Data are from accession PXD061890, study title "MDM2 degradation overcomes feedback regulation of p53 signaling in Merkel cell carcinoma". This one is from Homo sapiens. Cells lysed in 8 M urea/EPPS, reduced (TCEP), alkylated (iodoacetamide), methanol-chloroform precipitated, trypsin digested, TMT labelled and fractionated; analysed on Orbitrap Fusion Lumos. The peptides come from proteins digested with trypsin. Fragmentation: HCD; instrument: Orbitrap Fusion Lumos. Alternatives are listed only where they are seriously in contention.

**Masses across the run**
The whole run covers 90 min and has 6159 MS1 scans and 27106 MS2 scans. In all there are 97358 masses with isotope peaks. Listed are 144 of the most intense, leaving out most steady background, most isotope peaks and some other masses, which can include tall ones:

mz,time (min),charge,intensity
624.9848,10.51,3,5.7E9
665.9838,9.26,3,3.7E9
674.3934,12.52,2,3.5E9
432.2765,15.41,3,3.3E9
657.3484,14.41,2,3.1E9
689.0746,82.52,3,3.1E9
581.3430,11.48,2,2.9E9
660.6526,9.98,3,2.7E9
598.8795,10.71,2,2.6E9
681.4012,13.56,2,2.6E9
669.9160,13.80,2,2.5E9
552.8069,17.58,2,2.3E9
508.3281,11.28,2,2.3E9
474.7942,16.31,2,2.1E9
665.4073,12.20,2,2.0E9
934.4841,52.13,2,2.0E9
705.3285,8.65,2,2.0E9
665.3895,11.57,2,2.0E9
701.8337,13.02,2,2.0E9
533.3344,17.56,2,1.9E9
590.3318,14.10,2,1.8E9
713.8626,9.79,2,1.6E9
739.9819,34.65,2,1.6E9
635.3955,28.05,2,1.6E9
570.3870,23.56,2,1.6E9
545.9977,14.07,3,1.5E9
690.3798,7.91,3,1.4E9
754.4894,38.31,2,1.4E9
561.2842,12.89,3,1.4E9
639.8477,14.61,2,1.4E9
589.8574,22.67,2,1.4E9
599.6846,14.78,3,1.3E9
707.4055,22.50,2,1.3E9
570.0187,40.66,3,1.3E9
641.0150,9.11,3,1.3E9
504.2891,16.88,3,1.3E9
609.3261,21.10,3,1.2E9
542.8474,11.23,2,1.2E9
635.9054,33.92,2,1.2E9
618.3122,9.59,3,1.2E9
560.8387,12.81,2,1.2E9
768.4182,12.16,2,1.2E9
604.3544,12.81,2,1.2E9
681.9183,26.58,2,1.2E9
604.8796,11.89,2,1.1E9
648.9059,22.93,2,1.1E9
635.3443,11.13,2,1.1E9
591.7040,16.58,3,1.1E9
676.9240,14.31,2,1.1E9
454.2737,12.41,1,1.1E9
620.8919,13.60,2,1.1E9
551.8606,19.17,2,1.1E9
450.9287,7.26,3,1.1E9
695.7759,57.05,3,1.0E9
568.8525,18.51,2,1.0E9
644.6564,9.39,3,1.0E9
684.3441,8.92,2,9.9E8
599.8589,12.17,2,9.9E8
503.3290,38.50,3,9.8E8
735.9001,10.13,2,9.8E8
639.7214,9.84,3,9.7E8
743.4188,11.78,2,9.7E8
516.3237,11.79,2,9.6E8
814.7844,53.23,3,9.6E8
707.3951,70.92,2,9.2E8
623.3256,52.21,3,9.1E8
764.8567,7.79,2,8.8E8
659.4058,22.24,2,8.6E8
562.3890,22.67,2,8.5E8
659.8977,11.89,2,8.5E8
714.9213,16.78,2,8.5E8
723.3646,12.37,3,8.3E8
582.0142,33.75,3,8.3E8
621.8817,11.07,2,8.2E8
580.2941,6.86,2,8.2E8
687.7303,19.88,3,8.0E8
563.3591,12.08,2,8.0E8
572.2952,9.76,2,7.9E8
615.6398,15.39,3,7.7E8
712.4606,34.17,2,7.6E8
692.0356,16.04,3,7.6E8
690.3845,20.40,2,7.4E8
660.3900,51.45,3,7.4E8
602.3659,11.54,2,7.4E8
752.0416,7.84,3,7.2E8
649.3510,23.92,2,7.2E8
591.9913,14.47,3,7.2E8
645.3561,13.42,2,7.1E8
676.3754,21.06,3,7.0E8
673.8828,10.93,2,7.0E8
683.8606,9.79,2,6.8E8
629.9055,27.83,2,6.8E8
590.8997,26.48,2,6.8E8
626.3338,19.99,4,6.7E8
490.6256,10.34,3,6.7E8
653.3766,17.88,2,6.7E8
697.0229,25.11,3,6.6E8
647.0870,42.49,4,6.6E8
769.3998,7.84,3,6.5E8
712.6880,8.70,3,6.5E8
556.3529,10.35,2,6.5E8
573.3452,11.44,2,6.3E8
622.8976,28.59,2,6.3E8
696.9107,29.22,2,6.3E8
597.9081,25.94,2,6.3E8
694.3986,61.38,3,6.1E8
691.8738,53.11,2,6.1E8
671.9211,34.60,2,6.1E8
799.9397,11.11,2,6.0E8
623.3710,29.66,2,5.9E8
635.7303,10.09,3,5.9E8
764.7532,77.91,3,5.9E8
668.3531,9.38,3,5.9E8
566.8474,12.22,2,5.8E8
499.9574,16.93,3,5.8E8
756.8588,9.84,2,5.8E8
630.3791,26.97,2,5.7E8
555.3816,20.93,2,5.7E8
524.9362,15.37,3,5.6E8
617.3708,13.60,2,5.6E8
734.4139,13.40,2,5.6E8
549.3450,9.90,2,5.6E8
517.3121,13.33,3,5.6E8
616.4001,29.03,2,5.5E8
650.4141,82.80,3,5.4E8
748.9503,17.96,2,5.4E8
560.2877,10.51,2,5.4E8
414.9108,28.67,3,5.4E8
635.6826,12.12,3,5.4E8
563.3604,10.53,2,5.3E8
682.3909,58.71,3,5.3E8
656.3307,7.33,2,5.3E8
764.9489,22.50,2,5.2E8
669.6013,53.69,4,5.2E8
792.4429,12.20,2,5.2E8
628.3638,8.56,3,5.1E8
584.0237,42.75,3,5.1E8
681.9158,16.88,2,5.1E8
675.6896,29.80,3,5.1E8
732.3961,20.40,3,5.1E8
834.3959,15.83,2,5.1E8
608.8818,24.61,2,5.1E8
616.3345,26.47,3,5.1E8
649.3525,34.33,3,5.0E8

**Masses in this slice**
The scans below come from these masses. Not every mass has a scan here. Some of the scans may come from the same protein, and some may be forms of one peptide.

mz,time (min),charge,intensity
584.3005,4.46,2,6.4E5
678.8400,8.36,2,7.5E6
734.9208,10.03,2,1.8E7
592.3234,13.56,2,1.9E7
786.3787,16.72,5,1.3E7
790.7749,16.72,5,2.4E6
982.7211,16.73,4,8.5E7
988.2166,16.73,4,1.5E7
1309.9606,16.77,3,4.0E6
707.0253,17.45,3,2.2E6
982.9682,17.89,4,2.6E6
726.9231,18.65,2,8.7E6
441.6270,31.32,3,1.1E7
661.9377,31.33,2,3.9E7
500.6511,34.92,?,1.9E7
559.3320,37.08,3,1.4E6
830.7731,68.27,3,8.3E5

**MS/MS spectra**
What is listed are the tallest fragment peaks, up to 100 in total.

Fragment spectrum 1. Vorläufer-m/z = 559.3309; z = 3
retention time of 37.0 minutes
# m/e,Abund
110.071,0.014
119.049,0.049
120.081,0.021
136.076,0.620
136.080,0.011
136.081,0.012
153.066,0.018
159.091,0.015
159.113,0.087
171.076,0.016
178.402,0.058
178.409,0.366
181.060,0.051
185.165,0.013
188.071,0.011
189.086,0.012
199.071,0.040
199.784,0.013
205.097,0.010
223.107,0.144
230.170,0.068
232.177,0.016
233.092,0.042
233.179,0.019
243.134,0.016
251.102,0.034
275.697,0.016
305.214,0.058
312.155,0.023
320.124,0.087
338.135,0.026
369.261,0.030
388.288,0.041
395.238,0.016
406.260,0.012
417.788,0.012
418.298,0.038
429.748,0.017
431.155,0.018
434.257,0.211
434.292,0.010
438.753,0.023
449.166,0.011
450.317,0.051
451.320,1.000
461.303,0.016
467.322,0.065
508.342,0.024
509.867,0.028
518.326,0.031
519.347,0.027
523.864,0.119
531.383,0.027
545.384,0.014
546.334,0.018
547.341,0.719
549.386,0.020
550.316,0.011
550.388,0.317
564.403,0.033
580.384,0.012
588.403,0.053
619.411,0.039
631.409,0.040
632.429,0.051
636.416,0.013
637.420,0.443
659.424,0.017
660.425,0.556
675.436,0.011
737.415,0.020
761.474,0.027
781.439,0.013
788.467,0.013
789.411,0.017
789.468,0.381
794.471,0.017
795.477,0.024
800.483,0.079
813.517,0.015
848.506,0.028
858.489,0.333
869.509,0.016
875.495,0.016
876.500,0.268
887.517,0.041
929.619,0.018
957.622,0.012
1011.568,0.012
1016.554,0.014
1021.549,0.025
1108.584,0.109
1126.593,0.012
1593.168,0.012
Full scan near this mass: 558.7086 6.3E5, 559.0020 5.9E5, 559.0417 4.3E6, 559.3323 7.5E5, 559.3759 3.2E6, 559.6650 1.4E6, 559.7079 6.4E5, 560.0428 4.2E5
Fragment assignments: y1 451.32 | b2 547.34 | immonium Y 136.08 | b3 660.43 | y3 637.42 | b4 789.47 | b5-H2O 858.49 | y2 550.39 | b5 876.50 | b1 434.26 | internal SY-CO 223.11 | b7-H2O 1108.58 | internal SYS-H2O 320.12 | y4 800.48 | whole tag 305.21 | a3 632.43 | internal SY-H2O 233.09 | y5 887.52 | y3-H2O 619.41 | internal SY 251.10 | a5 848.51 | a4 761.47 | a2 519.35 | internal SYS 338.14 | b6-H2O 1021.55 | y2 2+ 275.70 | y5-H2O 869.51 | internal IE 243.13 | y6 1016.55 | a1 406.26 | b7 1126.59 | y1-NH3 434.29
Rank 1: [+304.2071]-ELIESYSVK[+304.2071] - firm
Source protein: tRNA (guanine(10)-N(2))-methyltransferase TRMT11 (TRMT11, Q7Z4G4)

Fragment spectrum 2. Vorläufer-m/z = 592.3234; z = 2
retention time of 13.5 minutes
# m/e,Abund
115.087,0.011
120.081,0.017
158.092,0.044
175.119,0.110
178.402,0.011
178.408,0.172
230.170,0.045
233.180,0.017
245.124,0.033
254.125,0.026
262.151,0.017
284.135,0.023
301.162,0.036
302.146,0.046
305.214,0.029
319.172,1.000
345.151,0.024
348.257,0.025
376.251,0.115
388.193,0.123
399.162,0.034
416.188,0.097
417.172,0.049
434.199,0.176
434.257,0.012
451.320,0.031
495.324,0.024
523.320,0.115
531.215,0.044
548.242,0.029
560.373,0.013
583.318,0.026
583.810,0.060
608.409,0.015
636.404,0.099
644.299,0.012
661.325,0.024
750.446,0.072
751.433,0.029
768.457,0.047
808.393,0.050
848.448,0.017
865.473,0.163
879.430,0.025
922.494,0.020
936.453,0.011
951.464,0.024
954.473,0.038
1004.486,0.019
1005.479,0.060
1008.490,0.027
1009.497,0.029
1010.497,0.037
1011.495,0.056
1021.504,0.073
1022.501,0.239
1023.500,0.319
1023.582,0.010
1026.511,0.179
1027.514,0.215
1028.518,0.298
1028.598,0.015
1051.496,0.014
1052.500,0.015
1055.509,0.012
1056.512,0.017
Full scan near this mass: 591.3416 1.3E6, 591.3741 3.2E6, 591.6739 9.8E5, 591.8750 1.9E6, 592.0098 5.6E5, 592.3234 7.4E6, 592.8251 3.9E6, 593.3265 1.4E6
Fragment assignments: y3 319.17 | y4 434.20 | b5 865.47 | b2 523.32 | b1 376.25 | y1 175.12 | b3 636.40 | y4-H2O 416.19 | b4 750.45 | p-NH3 2+ 583.81 | y7 808.39 | y4-NH3 417.17 | y3-NH3 302.15 | y1-NH3 158.09 | y5-NH3 531.22 | y3-H2O 301.16 | y2-NH3 245.12 | y5 548.24 | whole tag 305.21 | p-H2O 2+ 583.32 | a1 348.26 | a2 495.32 | y6 661.33 | b6 922.49 | b5-NH3 848.45 | y2 262.15 | immonium F 120.08 | a3 608.41 | y6-NH3 644.30
Rank 1: [+304.2071]-AFLNN[+0.9840]GSR - firm
Source protein: Serine/threonine-protein phosphatase 4 regulatory subunit 3A (PPP4R3A, Q6IN85)

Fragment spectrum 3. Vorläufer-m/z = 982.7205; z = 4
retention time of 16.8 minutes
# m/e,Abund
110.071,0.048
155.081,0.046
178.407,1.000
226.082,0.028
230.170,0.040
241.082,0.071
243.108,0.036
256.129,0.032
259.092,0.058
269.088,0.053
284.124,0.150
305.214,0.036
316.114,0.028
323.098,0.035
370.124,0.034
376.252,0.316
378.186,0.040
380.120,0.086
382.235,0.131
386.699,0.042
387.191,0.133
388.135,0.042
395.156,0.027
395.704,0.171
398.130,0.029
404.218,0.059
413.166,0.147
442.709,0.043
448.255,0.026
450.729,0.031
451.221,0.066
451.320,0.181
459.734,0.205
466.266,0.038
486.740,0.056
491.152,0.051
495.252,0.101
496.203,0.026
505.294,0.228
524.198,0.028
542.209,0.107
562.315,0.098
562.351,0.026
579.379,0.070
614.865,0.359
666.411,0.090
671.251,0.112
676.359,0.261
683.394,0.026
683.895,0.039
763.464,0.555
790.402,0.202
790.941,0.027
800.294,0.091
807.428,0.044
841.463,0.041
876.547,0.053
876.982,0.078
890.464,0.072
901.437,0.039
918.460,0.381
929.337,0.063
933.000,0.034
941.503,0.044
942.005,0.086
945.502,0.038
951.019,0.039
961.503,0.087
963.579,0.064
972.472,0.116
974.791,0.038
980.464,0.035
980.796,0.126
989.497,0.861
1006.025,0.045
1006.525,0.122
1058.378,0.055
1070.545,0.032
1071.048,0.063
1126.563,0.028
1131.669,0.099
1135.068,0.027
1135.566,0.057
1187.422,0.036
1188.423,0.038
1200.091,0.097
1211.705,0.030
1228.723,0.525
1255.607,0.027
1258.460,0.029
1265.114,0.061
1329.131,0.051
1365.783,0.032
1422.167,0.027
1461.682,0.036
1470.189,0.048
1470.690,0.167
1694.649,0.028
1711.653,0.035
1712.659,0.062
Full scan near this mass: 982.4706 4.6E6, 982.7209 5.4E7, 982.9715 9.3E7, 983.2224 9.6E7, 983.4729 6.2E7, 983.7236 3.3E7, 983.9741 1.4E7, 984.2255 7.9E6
Fragment assignments: b7 989.50 | y4 763.46 | y9 1228.72 | b6 918.46 | y9 2+ 614.87 | b1 376.25 | b4 676.36 | b2 505.29 | b5 790.40 | y1 451.32 | internal PGE 284.12 | internal PGEE 413.17 | y4 2+ 382.24 | b7-NH3 972.47 | internal PGEEEE 671.25 | internal PGEEE 542.21 | y8 1131.67 | b3 562.32 | y3 666.41 | a7 961.50 | y15 2+ 13C 942.01 | y14 2+ 876.98 | a6 890.46 | internal EE-H2O 241.08 | y2 579.38 | y6 963.58 | y17 2+ 13C 1071.05 | internal EE 259.09 | y18 2+ 13C 1135.57 | y5 876.55 | immonium H 110.07 | y24 2+ 1470.19 | internal PG 155.08 | y16 2+ 1006.03 | y15 2+ 941.50 | internal EEE 388.14 | y13 2+ 841.46 | b6-NH3 901.44 | y10 2+ 13C 683.90 | internal PPASL 466.27 | internal NQ 243.11 | y24-NH3 2+ 1461.68 | whole tag 305.21 | y24 3+ 980.46 | internal EEE-H2O 370.12 | y10 1365.78 | y17 2+ 1070.55 | internal PAS 256.13 | y9-NH3 1211.71 | internal GEE 316.11 | y18 2+ 1135.07 | y12 2+ 790.94 | y10 2+ 683.39 | y2-NH3 562.35
Rank 1: [+304.2071]-AEGNNQAPGEEEEEEEEATNTHPPASLPSQK[+304.2071] - firm
Source protein: Chromogranin-A (CHGA, P10645)

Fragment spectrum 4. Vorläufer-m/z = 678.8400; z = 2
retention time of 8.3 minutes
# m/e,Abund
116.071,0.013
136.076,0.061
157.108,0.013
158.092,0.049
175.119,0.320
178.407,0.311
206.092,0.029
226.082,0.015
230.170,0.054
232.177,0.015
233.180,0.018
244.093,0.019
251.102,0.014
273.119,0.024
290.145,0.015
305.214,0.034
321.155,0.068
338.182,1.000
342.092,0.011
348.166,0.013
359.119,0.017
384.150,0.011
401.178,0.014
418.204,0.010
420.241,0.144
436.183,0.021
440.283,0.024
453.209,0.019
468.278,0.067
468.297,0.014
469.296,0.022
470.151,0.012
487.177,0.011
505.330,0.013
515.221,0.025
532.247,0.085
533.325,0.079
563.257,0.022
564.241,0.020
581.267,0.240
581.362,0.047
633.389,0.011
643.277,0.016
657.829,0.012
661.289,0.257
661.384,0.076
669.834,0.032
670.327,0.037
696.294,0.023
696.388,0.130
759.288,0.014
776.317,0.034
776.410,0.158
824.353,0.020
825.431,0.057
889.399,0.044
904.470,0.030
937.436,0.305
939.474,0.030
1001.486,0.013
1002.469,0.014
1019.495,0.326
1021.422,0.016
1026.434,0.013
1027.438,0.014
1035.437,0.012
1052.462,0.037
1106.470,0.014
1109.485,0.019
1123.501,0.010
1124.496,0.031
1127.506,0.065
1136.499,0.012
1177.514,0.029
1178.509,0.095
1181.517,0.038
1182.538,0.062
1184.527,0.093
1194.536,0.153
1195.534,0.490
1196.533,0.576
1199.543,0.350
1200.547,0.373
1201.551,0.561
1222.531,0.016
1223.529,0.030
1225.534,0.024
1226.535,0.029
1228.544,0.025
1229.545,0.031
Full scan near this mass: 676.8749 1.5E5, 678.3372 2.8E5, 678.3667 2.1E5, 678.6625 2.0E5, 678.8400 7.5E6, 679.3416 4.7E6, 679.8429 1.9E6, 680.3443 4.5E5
Fragment assignments: y2 338.18 | b6 1019.50 | y1 175.12 | y7 937.44 | y4 581.27 | b4 776.41 | b1 420.24 | b2 533.33 | b3 661.38 | y2-NH3 321.16 | immonium Y 136.08 | y1-NH3 158.09 | p-NH3 2+ 670.33 | whole tag 305.21 | p-H2O 2+ 669.83 | b5 904.47 | y5 696.29 | y4-H2O 563.26 | y3-NH3 436.18 | y6 824.35 | y4-NH3 564.24 | internal QD 244.09 | y3 453.21 | internal DQD 359.12 | b6-NH3 1002.47 | a2 505.33 | y1-H2O 157.11 | b6-H2O 1001.49 | internal QDQD 487.18 | a3 633.39
Rank 1: [+304.2071]-DLQDQDYR - firm
Source protein: RNA-binding protein 6 (RBM6, P78332)

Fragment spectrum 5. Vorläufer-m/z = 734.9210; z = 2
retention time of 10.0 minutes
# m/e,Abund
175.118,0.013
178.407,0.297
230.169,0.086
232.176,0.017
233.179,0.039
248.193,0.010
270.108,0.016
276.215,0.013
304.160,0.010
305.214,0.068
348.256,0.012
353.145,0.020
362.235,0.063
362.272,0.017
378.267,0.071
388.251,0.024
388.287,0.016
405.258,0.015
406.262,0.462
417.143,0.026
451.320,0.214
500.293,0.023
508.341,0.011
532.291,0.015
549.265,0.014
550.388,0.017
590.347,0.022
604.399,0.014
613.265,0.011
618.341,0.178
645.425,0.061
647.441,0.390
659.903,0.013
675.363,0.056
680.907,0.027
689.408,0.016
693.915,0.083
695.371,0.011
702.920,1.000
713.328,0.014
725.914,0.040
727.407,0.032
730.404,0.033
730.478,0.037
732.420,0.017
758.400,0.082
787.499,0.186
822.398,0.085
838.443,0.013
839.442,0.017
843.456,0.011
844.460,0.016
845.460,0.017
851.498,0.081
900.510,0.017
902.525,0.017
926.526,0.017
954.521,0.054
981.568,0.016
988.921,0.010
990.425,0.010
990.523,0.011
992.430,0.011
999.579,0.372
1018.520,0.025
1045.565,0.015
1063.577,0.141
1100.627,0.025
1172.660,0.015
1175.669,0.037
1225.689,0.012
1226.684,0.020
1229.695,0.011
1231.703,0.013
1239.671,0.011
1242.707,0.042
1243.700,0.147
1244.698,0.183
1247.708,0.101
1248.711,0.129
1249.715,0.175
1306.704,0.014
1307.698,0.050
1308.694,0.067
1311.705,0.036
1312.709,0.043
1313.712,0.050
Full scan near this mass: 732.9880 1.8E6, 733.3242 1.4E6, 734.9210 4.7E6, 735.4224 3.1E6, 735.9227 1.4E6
Fragment assignments: p-CH4SO 2+ 702.92 | b1 406.26 | y3 647.44 | y7-CH4SO 999.58 | y1 451.32 | y5-CH4SO 787.50 | b3 618.34 | y7 1063.58 | b5 822.40 | b5-CH4SO 758.40 | y5 851.50 | a1 378.27 | whole tag 305.21 | b4 675.36 | b7-CH4SO 954.52 | p-H2O 2+ 725.91 | y4-CH4SO 730.48 | internal PDGM[+15.9949] 417.14 | b7 1018.52 | y7-CH4SO 2+ 500.29 | a3 590.35 | y2 550.39 | y6-CH4SO 902.53 | internal PDG 270.11 | y7-H2O 1045.57 | y7 2+ 532.29 | internal PDGM[+15.9949]PV 613.27 | a7 990.52
Rank 1: [+304.2071]-TPDGM[+15.9949]PVK[+304.2071] - firm
Source protein: RNA-binding protein 6 (RBM6, P78332)

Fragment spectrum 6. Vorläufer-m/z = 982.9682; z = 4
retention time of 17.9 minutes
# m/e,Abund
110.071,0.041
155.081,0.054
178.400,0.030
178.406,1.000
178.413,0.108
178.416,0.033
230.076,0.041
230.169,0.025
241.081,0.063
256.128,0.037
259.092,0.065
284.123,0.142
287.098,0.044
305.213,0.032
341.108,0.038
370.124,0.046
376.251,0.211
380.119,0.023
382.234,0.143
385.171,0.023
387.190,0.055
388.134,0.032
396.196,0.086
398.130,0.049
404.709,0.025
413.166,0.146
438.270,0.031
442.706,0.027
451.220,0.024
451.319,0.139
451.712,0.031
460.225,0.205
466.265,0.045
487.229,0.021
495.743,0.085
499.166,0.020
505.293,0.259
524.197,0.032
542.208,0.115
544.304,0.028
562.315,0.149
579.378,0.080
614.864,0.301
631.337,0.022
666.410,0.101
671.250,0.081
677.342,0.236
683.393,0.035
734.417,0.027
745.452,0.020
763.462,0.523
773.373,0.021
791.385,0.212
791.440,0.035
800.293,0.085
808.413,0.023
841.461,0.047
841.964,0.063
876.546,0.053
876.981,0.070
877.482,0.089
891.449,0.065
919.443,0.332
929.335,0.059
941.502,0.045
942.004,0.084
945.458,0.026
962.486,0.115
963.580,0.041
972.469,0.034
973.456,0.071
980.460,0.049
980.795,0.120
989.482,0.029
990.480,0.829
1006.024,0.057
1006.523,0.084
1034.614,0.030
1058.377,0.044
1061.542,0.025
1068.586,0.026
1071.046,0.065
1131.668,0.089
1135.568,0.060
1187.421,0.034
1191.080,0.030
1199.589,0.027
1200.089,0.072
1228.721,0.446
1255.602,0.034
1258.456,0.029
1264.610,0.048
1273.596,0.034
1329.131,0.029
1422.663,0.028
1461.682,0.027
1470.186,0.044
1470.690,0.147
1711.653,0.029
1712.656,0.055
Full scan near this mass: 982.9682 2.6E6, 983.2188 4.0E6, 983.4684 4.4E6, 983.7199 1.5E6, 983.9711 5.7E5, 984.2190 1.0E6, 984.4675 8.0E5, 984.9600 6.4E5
Relative to scan 3, this peptide measures about 0.99 Da heavier. Shared peaks include scan 3's y9 2+, y10 2+, y13 2+, y14 2+, y15 2+, y16 2+, y24 2+ and y24 3+. Moved by the same mass: scan 3's b4 to 677.34, b5 to 791.39, b6 to 919.44, b7 to 990.48.
Fragment assignments: b7 990.48 | y4 763.46 | y9 1228.72 | b6 919.44 | y9 2+ 614.86 | b2 505.29 | b4 677.34 | b5 791.39 | b1 376.25 | b3 562.32 | y24 2+ 13C 1470.69 | internal PGEE 413.17 | y4 2+ 382.23 | internal PGE 284.12 | y1 451.32 | y24 3+ 13C 980.80 | internal PGEEE 542.21 | a7 962.49 | y3 666.41 | y8 1131.67 | y14 2+ 13C 877.48 | y16 2+ 13C 1006.52 | y15 2+ 13C 942.00 | internal PGEEEE 671.25 | y2 579.38 | y19 2+ 13C 1200.09 | b7-NH3 973.46 | y14 2+ 876.98 | a6 891.45 | internal EE 259.09 | internal EE-H2O 241.08 | y13 2+ 13C 841.96 | y16 2+ 1006.02 | internal PG 155.08 | y5 876.55 | y24 3+ 980.46 | y13 2+ 841.46 | internal EEE-H2O 370.12 | y15 2+ 941.50 | internal PPASL 466.27 | y24 2+ 1470.19 | internal GN[+0.9840]N 287.10 | y6 963.58 | immonium H 110.07 | internal N[+0.9840]N 230.08 | internal PAS 256.13 | y10 2+ 683.39 | b7-H2O 972.47 | b10 1273.60 | internal EEE 388.13 | whole tag 305.21 | y19-NH3 2+ 1191.08 | y7 1034.61 | b3-H2O 544.30 | y19 2+ 1199.59 | y24-NH3 2+ 1461.68 | y17-H2O 2+ 1061.54 | b5-H2O 773.37 | y4-H2O 745.45
Rank 1: [+304.2071]-AEGN[+0.9840]NQAPGEEEEEEEEATNTHPPASLPSQK[+304.2071] - firm
Source protein: Chromogranin-A (CHGA, P10645)

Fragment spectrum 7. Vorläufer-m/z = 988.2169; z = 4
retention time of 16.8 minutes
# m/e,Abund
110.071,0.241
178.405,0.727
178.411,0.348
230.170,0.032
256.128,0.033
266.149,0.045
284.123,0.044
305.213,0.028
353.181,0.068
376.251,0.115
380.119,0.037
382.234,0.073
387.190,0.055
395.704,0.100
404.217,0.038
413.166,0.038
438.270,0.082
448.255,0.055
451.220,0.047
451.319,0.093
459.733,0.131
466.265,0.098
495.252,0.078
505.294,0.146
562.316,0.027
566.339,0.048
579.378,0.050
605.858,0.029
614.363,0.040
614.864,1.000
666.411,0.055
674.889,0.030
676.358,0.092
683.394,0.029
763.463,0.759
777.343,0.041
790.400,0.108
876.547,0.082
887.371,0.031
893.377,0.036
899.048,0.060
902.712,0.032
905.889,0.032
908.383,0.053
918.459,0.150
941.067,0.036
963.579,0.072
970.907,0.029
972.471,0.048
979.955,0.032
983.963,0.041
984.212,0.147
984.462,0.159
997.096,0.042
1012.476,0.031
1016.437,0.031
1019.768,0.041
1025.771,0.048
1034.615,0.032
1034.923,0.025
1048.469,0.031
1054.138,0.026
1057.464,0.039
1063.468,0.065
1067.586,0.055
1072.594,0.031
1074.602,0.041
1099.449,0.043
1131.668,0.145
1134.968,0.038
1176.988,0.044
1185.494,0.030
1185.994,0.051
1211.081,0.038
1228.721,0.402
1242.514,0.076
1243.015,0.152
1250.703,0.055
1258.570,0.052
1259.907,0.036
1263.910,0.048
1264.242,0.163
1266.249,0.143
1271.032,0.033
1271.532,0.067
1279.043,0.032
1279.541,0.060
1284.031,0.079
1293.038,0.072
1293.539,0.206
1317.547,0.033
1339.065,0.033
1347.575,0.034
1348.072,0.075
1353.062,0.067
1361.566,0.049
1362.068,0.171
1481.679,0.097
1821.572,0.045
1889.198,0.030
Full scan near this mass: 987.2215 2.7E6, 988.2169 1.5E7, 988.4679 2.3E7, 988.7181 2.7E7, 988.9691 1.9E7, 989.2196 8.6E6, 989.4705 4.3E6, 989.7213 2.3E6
Compared with scan 3, this peptide measures about 21.99 Da heavier. The peaks in common include that scan's y4, y4 2+, y5, y6, y8, y9, y9 2+ and y10 2+.
Fragment assignments: y9 2+ 614.86 | y4 763.46 | y9 1228.72 | immonium H 110.07 | p-NH3 4+ 13C2 984.46 | b6 918.46 | p-NH3 4+ 13C 984.21 | b2 505.29 | y8 1131.67 | b1 376.25 | b5 790.40 | internal PPASL 466.27 | y1 451.32 | b4 676.36 | y5 876.55 | y4 2+ 382.23 | y6 963.58 | internal PPAS 353.18 | b22-NH3 2+ 1353.06 | y3 666.41 | y2 579.38 | b22 2+ 1361.57 | y8 2+ 566.34 | b7-NH3 972.47 | internal PPA 266.15 | p-NH3 4+ 983.96 | internal PAS 256.13 | y7 1034.62 | y9-H2O 2+ 605.86 | y10 2+ 683.39 | whole tag 305.21 | b3 562.32
Rank 1: [+304.2071]-AEGNNQAPGEEEEEEEEATNTHPPASLPSQK[+304.2071] with a sodium ion in place of a proton (+21.982 Da) (unlocalised) - good
Source protein: Chromogranin-A (CHGA, P10645)

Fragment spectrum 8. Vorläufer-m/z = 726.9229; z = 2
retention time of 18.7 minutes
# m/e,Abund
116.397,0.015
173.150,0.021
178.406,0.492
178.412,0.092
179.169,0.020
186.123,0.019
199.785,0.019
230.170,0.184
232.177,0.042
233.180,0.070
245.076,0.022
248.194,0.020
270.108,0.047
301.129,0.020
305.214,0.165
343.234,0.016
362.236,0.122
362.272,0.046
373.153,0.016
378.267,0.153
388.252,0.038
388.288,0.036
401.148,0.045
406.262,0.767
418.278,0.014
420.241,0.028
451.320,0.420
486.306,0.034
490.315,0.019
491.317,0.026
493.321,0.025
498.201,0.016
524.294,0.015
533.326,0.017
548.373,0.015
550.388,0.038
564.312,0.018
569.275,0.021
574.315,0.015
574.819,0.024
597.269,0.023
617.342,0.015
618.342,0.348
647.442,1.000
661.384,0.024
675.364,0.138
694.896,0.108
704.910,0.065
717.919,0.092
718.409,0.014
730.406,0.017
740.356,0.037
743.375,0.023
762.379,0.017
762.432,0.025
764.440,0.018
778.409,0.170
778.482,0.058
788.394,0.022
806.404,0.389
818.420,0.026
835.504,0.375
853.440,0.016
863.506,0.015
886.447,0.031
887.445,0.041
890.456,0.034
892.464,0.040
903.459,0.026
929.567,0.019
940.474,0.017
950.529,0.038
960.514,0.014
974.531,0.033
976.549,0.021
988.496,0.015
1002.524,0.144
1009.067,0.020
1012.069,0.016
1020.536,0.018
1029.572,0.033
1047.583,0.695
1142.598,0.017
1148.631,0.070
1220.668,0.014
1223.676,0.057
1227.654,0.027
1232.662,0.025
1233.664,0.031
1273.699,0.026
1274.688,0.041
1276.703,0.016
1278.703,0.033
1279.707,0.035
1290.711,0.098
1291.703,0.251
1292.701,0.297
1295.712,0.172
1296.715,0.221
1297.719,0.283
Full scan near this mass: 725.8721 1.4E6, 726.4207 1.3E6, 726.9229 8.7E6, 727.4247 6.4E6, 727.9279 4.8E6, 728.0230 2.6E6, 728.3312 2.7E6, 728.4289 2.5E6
Relative to scan 5, this peptide measures about 16.00 Da lighter. Recurring here: that scan's b1, b3, b4, y1, y2 and y3. Shifted by that mass, divided by the ion's charge: that scan's b5 to 806.40, b7 to 1002.52, y5 to 835.50, y7 to 1047.58, y7 2+ to 524.29.
Fragment assignments: y3 647.44 | b1 406.26 | y7 1047.58 | y1 451.32 | b5 806.40 | y5 835.50 | b3 618.34 | a5 778.41 | whole tag 305.21 | a1 378.27 | b7 1002.52 | b4 675.36 | p-H2O 2+ 717.92 | y4 778.48 | internal PDG 270.11 | internal PDGM 401.15 | y2 550.39 | y6 950.53 | y7-H2O 1029.57 | a7 974.53 | b6 903.46 | internal PDGMPV 597.27 | b5-H2O 788.39 | internal PDGMP 498.20 | y7 2+ 524.29 | p-NH3 2+ 718.41
Rank 1: [+304.2071]-TPDGMPVK[+304.2071] - firm
Source protein: RNA-binding protein 6 (RBM6, P78332)

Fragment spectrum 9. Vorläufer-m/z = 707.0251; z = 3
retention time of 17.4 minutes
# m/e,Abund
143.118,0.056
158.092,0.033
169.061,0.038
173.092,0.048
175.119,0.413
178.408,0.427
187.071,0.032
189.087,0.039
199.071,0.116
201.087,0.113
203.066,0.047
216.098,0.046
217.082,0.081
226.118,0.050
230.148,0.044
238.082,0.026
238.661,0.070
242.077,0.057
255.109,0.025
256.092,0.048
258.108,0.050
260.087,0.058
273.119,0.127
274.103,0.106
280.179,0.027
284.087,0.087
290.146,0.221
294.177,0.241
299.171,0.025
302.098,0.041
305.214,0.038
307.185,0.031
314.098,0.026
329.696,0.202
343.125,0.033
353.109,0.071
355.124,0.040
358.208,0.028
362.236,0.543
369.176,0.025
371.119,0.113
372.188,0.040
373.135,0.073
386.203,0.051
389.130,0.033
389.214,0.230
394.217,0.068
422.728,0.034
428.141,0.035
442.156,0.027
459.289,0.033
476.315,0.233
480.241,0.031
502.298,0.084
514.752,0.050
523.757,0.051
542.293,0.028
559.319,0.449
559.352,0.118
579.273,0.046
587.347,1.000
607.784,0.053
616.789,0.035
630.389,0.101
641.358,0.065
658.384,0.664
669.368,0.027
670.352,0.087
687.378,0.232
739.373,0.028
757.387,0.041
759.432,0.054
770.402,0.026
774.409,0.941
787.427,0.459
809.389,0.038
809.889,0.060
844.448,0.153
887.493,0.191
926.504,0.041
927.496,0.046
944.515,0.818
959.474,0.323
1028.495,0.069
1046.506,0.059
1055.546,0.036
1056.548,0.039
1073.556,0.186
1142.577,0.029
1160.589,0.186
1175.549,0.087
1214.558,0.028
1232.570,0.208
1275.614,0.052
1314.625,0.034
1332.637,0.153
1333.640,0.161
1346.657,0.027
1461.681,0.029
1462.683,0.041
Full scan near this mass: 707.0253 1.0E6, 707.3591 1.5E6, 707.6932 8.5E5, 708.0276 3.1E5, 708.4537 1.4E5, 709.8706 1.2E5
Fragment assignments: b3 587.35 | y7 774.41 | y9 944.52 | b4 658.38 | b1 362.24 | b5 787.43 | y5 559.32 | y1 175.12 | b7 959.47 | y6 687.38 | y3 389.21 | y2 290.15 | b10 1232.57 | y8 887.49 | y10 1073.56 | y11 1160.59 | y13 13C 1333.64 | b6 844.45 | y13 1332.64 | y2-NH3 273.12 | a3 559.35 | internal SE-H2O 199.07 | internal AE 201.09 | internal SEG 274.10 | a4 630.39 | internal EGD-H2O 284.09 | y6-NH3 670.35 | b9 1175.55 | y4 502.30 | internal SE 217.08 | internal AEGD 373.14 | b8-H2O 1028.50 | b4-NH3 641.36 | b8 1046.51 | internal GDS 260.09 | internal GDS-H2O 242.08 | a5 759.43 | y12 1275.61 | internal GLSQ 386.20 | internal AEG 258.11 | internal PQ 226.12 | internal AE-CO 173.09 | internal SEG-H2O 256.09 | internal DS 203.07 | internal SQ 216.10 | y9-NH3 927.50 | y9-H2O 926.50 | y7-NH3 757.39 | internal EGD 302.10 | y14 13C 1462.68 | y3-NH3 372.19 | internal SE-CO 189.09 | y10-H2O 13C 1056.55 | internal EG-H2O 169.06 | whole tag 305.21 | y10-H2O 1055.55 | y13-H2O 1314.63 | b2 459.29 | internal EGDS 389.13 | y1-NH3 158.09 | internal EG 187.07 | y11-H2O 1142.58 | y14 1461.68 | y5-NH3 542.29 | b10-H2O 1214.56 | y6-H2O 669.37 | b5-NH3 770.40 | internal QGL 299.17
Rank 1: [+304.2071]-GPQAEGDSEGLSQGLVDR - firm
Source protein: Chromogranin-A (CHGA, P10645)

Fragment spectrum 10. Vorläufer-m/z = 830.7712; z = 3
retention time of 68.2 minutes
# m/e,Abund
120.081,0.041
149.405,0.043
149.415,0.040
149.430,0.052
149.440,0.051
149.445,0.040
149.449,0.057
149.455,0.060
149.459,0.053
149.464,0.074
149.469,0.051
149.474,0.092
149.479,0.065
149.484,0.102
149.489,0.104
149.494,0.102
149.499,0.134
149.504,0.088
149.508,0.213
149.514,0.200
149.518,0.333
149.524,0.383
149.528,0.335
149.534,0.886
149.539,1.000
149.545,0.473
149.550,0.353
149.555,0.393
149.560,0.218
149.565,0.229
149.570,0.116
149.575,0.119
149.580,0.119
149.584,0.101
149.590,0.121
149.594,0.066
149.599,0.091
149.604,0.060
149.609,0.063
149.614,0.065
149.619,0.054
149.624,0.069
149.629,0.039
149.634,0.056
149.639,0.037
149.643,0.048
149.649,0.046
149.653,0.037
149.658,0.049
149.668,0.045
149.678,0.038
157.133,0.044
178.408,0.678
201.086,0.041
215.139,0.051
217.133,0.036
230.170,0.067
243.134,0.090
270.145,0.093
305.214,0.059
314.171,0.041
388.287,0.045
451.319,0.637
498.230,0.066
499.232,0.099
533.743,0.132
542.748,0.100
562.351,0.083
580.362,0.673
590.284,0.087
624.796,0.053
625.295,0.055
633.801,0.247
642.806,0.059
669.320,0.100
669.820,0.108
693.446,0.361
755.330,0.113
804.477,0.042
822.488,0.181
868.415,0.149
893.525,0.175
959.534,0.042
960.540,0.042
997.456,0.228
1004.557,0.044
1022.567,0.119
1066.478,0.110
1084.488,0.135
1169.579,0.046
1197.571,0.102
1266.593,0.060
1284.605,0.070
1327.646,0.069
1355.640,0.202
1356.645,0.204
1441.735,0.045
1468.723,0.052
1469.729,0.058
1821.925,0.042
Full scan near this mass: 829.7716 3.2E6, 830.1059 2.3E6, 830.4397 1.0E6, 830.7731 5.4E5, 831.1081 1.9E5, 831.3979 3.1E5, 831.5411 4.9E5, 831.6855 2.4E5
Fragment assignments: y2 580.36 | y1 451.32 | y3 693.45 | b11-H2O 2+ 633.80 | b8 997.46 | b12 13C 1356.65 | b12 1355.64 | y4 822.49 | y5 893.53 | b7 868.42 | b9 1084.49 | b9-H2O 2+ 533.74 | y6 1022.57 | b6 755.33 | b9-H2O 1066.48 | b12-H2O 2+ 13C 669.82 | b10 1197.57 | b12-H2O 2+ 669.32 | b9 2+ 542.75 | b8 2+ 499.23 | b10-H2O 2+ 590.28 | y2-H2O 562.35 | b11 1284.61 | a12 1327.65 | b4 498.23 | b11-H2O 1266.59 | b11 2+ 642.81 | whole tag 305.21 | b13 13C 1469.73 | b13 1468.72 | a10 1169.58 | y6-H2O 1004.56 | y4-H2O 804.48 | internal AIE 314.17
Rank 1: RPEDQELESLSAIEAELEK[+304.2071] - firm
Source protein: Chromogranin-A (CHGA, P10645)

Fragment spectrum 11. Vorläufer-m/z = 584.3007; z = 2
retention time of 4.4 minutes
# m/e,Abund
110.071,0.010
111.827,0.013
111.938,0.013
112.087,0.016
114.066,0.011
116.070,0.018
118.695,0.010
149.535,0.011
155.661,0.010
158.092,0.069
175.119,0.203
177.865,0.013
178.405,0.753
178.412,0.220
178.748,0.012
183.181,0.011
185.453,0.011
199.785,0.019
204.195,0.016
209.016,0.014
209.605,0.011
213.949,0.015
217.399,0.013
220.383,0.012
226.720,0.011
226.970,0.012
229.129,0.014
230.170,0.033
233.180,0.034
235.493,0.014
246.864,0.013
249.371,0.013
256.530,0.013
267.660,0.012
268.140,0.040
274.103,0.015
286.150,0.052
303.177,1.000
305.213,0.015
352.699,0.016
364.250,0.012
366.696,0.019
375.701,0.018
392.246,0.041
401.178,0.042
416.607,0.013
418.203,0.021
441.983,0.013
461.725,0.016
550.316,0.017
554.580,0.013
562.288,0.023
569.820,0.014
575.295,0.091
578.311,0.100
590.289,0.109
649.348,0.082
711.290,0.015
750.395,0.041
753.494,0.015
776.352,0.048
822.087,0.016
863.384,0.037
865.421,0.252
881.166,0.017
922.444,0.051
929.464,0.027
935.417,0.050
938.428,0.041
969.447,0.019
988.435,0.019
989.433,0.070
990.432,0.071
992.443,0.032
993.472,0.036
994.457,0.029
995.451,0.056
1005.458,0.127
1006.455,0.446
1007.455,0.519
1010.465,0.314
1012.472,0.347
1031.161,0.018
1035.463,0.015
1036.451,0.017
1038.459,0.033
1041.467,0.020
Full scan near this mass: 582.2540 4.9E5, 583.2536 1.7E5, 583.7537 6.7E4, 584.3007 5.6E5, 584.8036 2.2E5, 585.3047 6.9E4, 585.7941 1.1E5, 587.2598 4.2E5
Fragment assignments: y3 303.18 | b6 865.42 | y1 175.12 | y6 590.29 | b3 578.31 | p-H2O 2+ 575.30 | b4 649.35 | y1-NH3 158.09 | y3-NH3 286.15 | b7 922.44 | y8 776.35 | y4-NH3 401.18 | b5 750.40 | b1 392.25 | b8 993.47 | y4 418.20 | a3 550.32 | immonium R-NH3 112.09 | whole tag 305.21 | internal TDG 274.10 | y2-NH3 229.13 | a1 364.25 | y4 2+ 209.61
Rank 1: [+304.2071]-SGEATDGAR - firm
Source protein: Chromogranin-A (CHGA, P10645)

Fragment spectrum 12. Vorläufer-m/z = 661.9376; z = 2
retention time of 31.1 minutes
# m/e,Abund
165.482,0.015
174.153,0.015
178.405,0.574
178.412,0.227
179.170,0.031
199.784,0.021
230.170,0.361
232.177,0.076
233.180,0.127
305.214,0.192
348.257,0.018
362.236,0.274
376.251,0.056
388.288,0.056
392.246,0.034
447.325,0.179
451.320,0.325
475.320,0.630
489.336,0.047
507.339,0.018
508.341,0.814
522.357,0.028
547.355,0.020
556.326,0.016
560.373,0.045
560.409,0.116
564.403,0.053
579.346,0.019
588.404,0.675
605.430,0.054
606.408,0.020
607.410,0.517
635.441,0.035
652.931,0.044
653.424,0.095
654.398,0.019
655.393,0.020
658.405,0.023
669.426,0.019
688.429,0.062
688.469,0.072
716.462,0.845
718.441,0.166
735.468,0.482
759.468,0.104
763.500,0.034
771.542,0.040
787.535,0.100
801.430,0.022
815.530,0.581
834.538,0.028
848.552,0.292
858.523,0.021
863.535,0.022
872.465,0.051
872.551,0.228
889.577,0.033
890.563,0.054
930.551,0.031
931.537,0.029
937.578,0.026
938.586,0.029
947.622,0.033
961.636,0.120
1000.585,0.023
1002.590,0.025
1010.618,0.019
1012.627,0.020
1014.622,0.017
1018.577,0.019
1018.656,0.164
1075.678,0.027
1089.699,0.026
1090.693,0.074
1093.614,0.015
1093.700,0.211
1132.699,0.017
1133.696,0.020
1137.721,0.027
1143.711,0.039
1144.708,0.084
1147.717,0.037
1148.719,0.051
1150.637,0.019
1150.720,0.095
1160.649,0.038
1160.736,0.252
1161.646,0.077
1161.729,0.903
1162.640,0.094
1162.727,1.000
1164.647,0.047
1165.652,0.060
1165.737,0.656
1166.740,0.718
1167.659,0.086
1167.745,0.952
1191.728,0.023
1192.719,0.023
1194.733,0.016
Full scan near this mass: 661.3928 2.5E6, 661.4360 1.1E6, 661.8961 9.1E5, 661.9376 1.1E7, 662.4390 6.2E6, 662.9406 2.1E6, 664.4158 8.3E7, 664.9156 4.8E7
Fragment assignments: b4 716.46 | y2 508.34 | b3 588.40 | b2 475.32 | b5 815.53 | y3 607.41 | y4 735.47 | y1 451.32 | y5 848.55 | b1 362.24 | b6 872.55 | whole tag 305.21 | a2 447.33 | y4-NH3 718.44 | y6 961.64 | a3 560.41 | a5 787.54 | p-NH3 2+ 653.42 | a4 688.47 | p-H2O 2+ 652.93
Rank 1: [+304.2071]-GLIQVGK[+304.2071] - firm
Source protein: DNA-binding protein SATB1 (SATB1, Q01826)

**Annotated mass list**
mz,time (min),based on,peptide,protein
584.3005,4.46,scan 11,[+304.2071]-SGEATDGAR,CHGA
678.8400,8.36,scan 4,[+304.2071]-DLQDQDYR,RBM6
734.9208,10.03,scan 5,[+304.2071]-TPDGM[+15.9949]PVK[+304.2071],RBM6
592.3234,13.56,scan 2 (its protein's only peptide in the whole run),[+304.2071]-AFLNN[+0.9840]GSR,PPP4R3A (rests on one peptide)
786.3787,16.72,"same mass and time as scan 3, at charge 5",[+304.2071]-AEGNNQAPGEEEEEEEEATNTHPPASLPSQK[+304.2071],CHGA
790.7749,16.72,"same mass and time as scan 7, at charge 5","[+304.2071]-AEGNNQAPGEEEEEEEEATNTHPPASLPSQK[+304.2071] and a sodium ion in place of a proton (+21.982 Da), position not fixed by the fragments",CHGA
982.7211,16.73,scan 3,[+304.2071]-AEGNNQAPGEEEEEEEEATNTHPPASLPSQK[+304.2071],CHGA
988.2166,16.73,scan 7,"[+304.2071]-AEGNNQAPGEEEEEEEEATNTHPPASLPSQK[+304.2071], carrying a sodium ion in place of a proton (+21.982 Da) at an undetermined site",CHGA
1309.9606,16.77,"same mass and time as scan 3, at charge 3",[+304.2071]-AEGNNQAPGEEEEEEEEATNTHPPASLPSQK[+304.2071],CHGA
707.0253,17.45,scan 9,[+304.2071]-GPQAEGDSEGLSQGLVDR,CHGA
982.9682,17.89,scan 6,[+304.2071]-AEGN[+0.9840]NQAPGEEEEEEEEATNTHPPASLPSQK[+304.2071],CHGA
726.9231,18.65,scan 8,[+304.2071]-TPDGMPVK[+304.2071],RBM6
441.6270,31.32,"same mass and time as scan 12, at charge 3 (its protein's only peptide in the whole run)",[+304.2071]-GLIQVGK[+304.2071],SATB1 (rests on one peptide)
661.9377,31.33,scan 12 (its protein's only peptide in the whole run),[+304.2071]-GLIQVGK[+304.2071],SATB1 (rests on one peptide)
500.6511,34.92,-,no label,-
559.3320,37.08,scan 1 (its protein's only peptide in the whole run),[+304.2071]-ELIESYSVK[+304.2071],TRMT11 (rests on one peptide)
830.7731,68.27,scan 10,RPEDQELESLSAIEAELEK[+304.2071],CHGA

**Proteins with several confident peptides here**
- Scans 3, 6, 7, 9, 10 and 11: 4 peptides of Chromogranin-A (CHGA, P10645). These scans cover residues 142-150, 163-193, 196-213 and 428-446 of its 457 residues.
- Scans 4, 5 and 8: 2 peptides of RNA-binding protein 6 (RBM6, P78332). These scans cover residues 439-446 and 478-485 of its 1123 residues.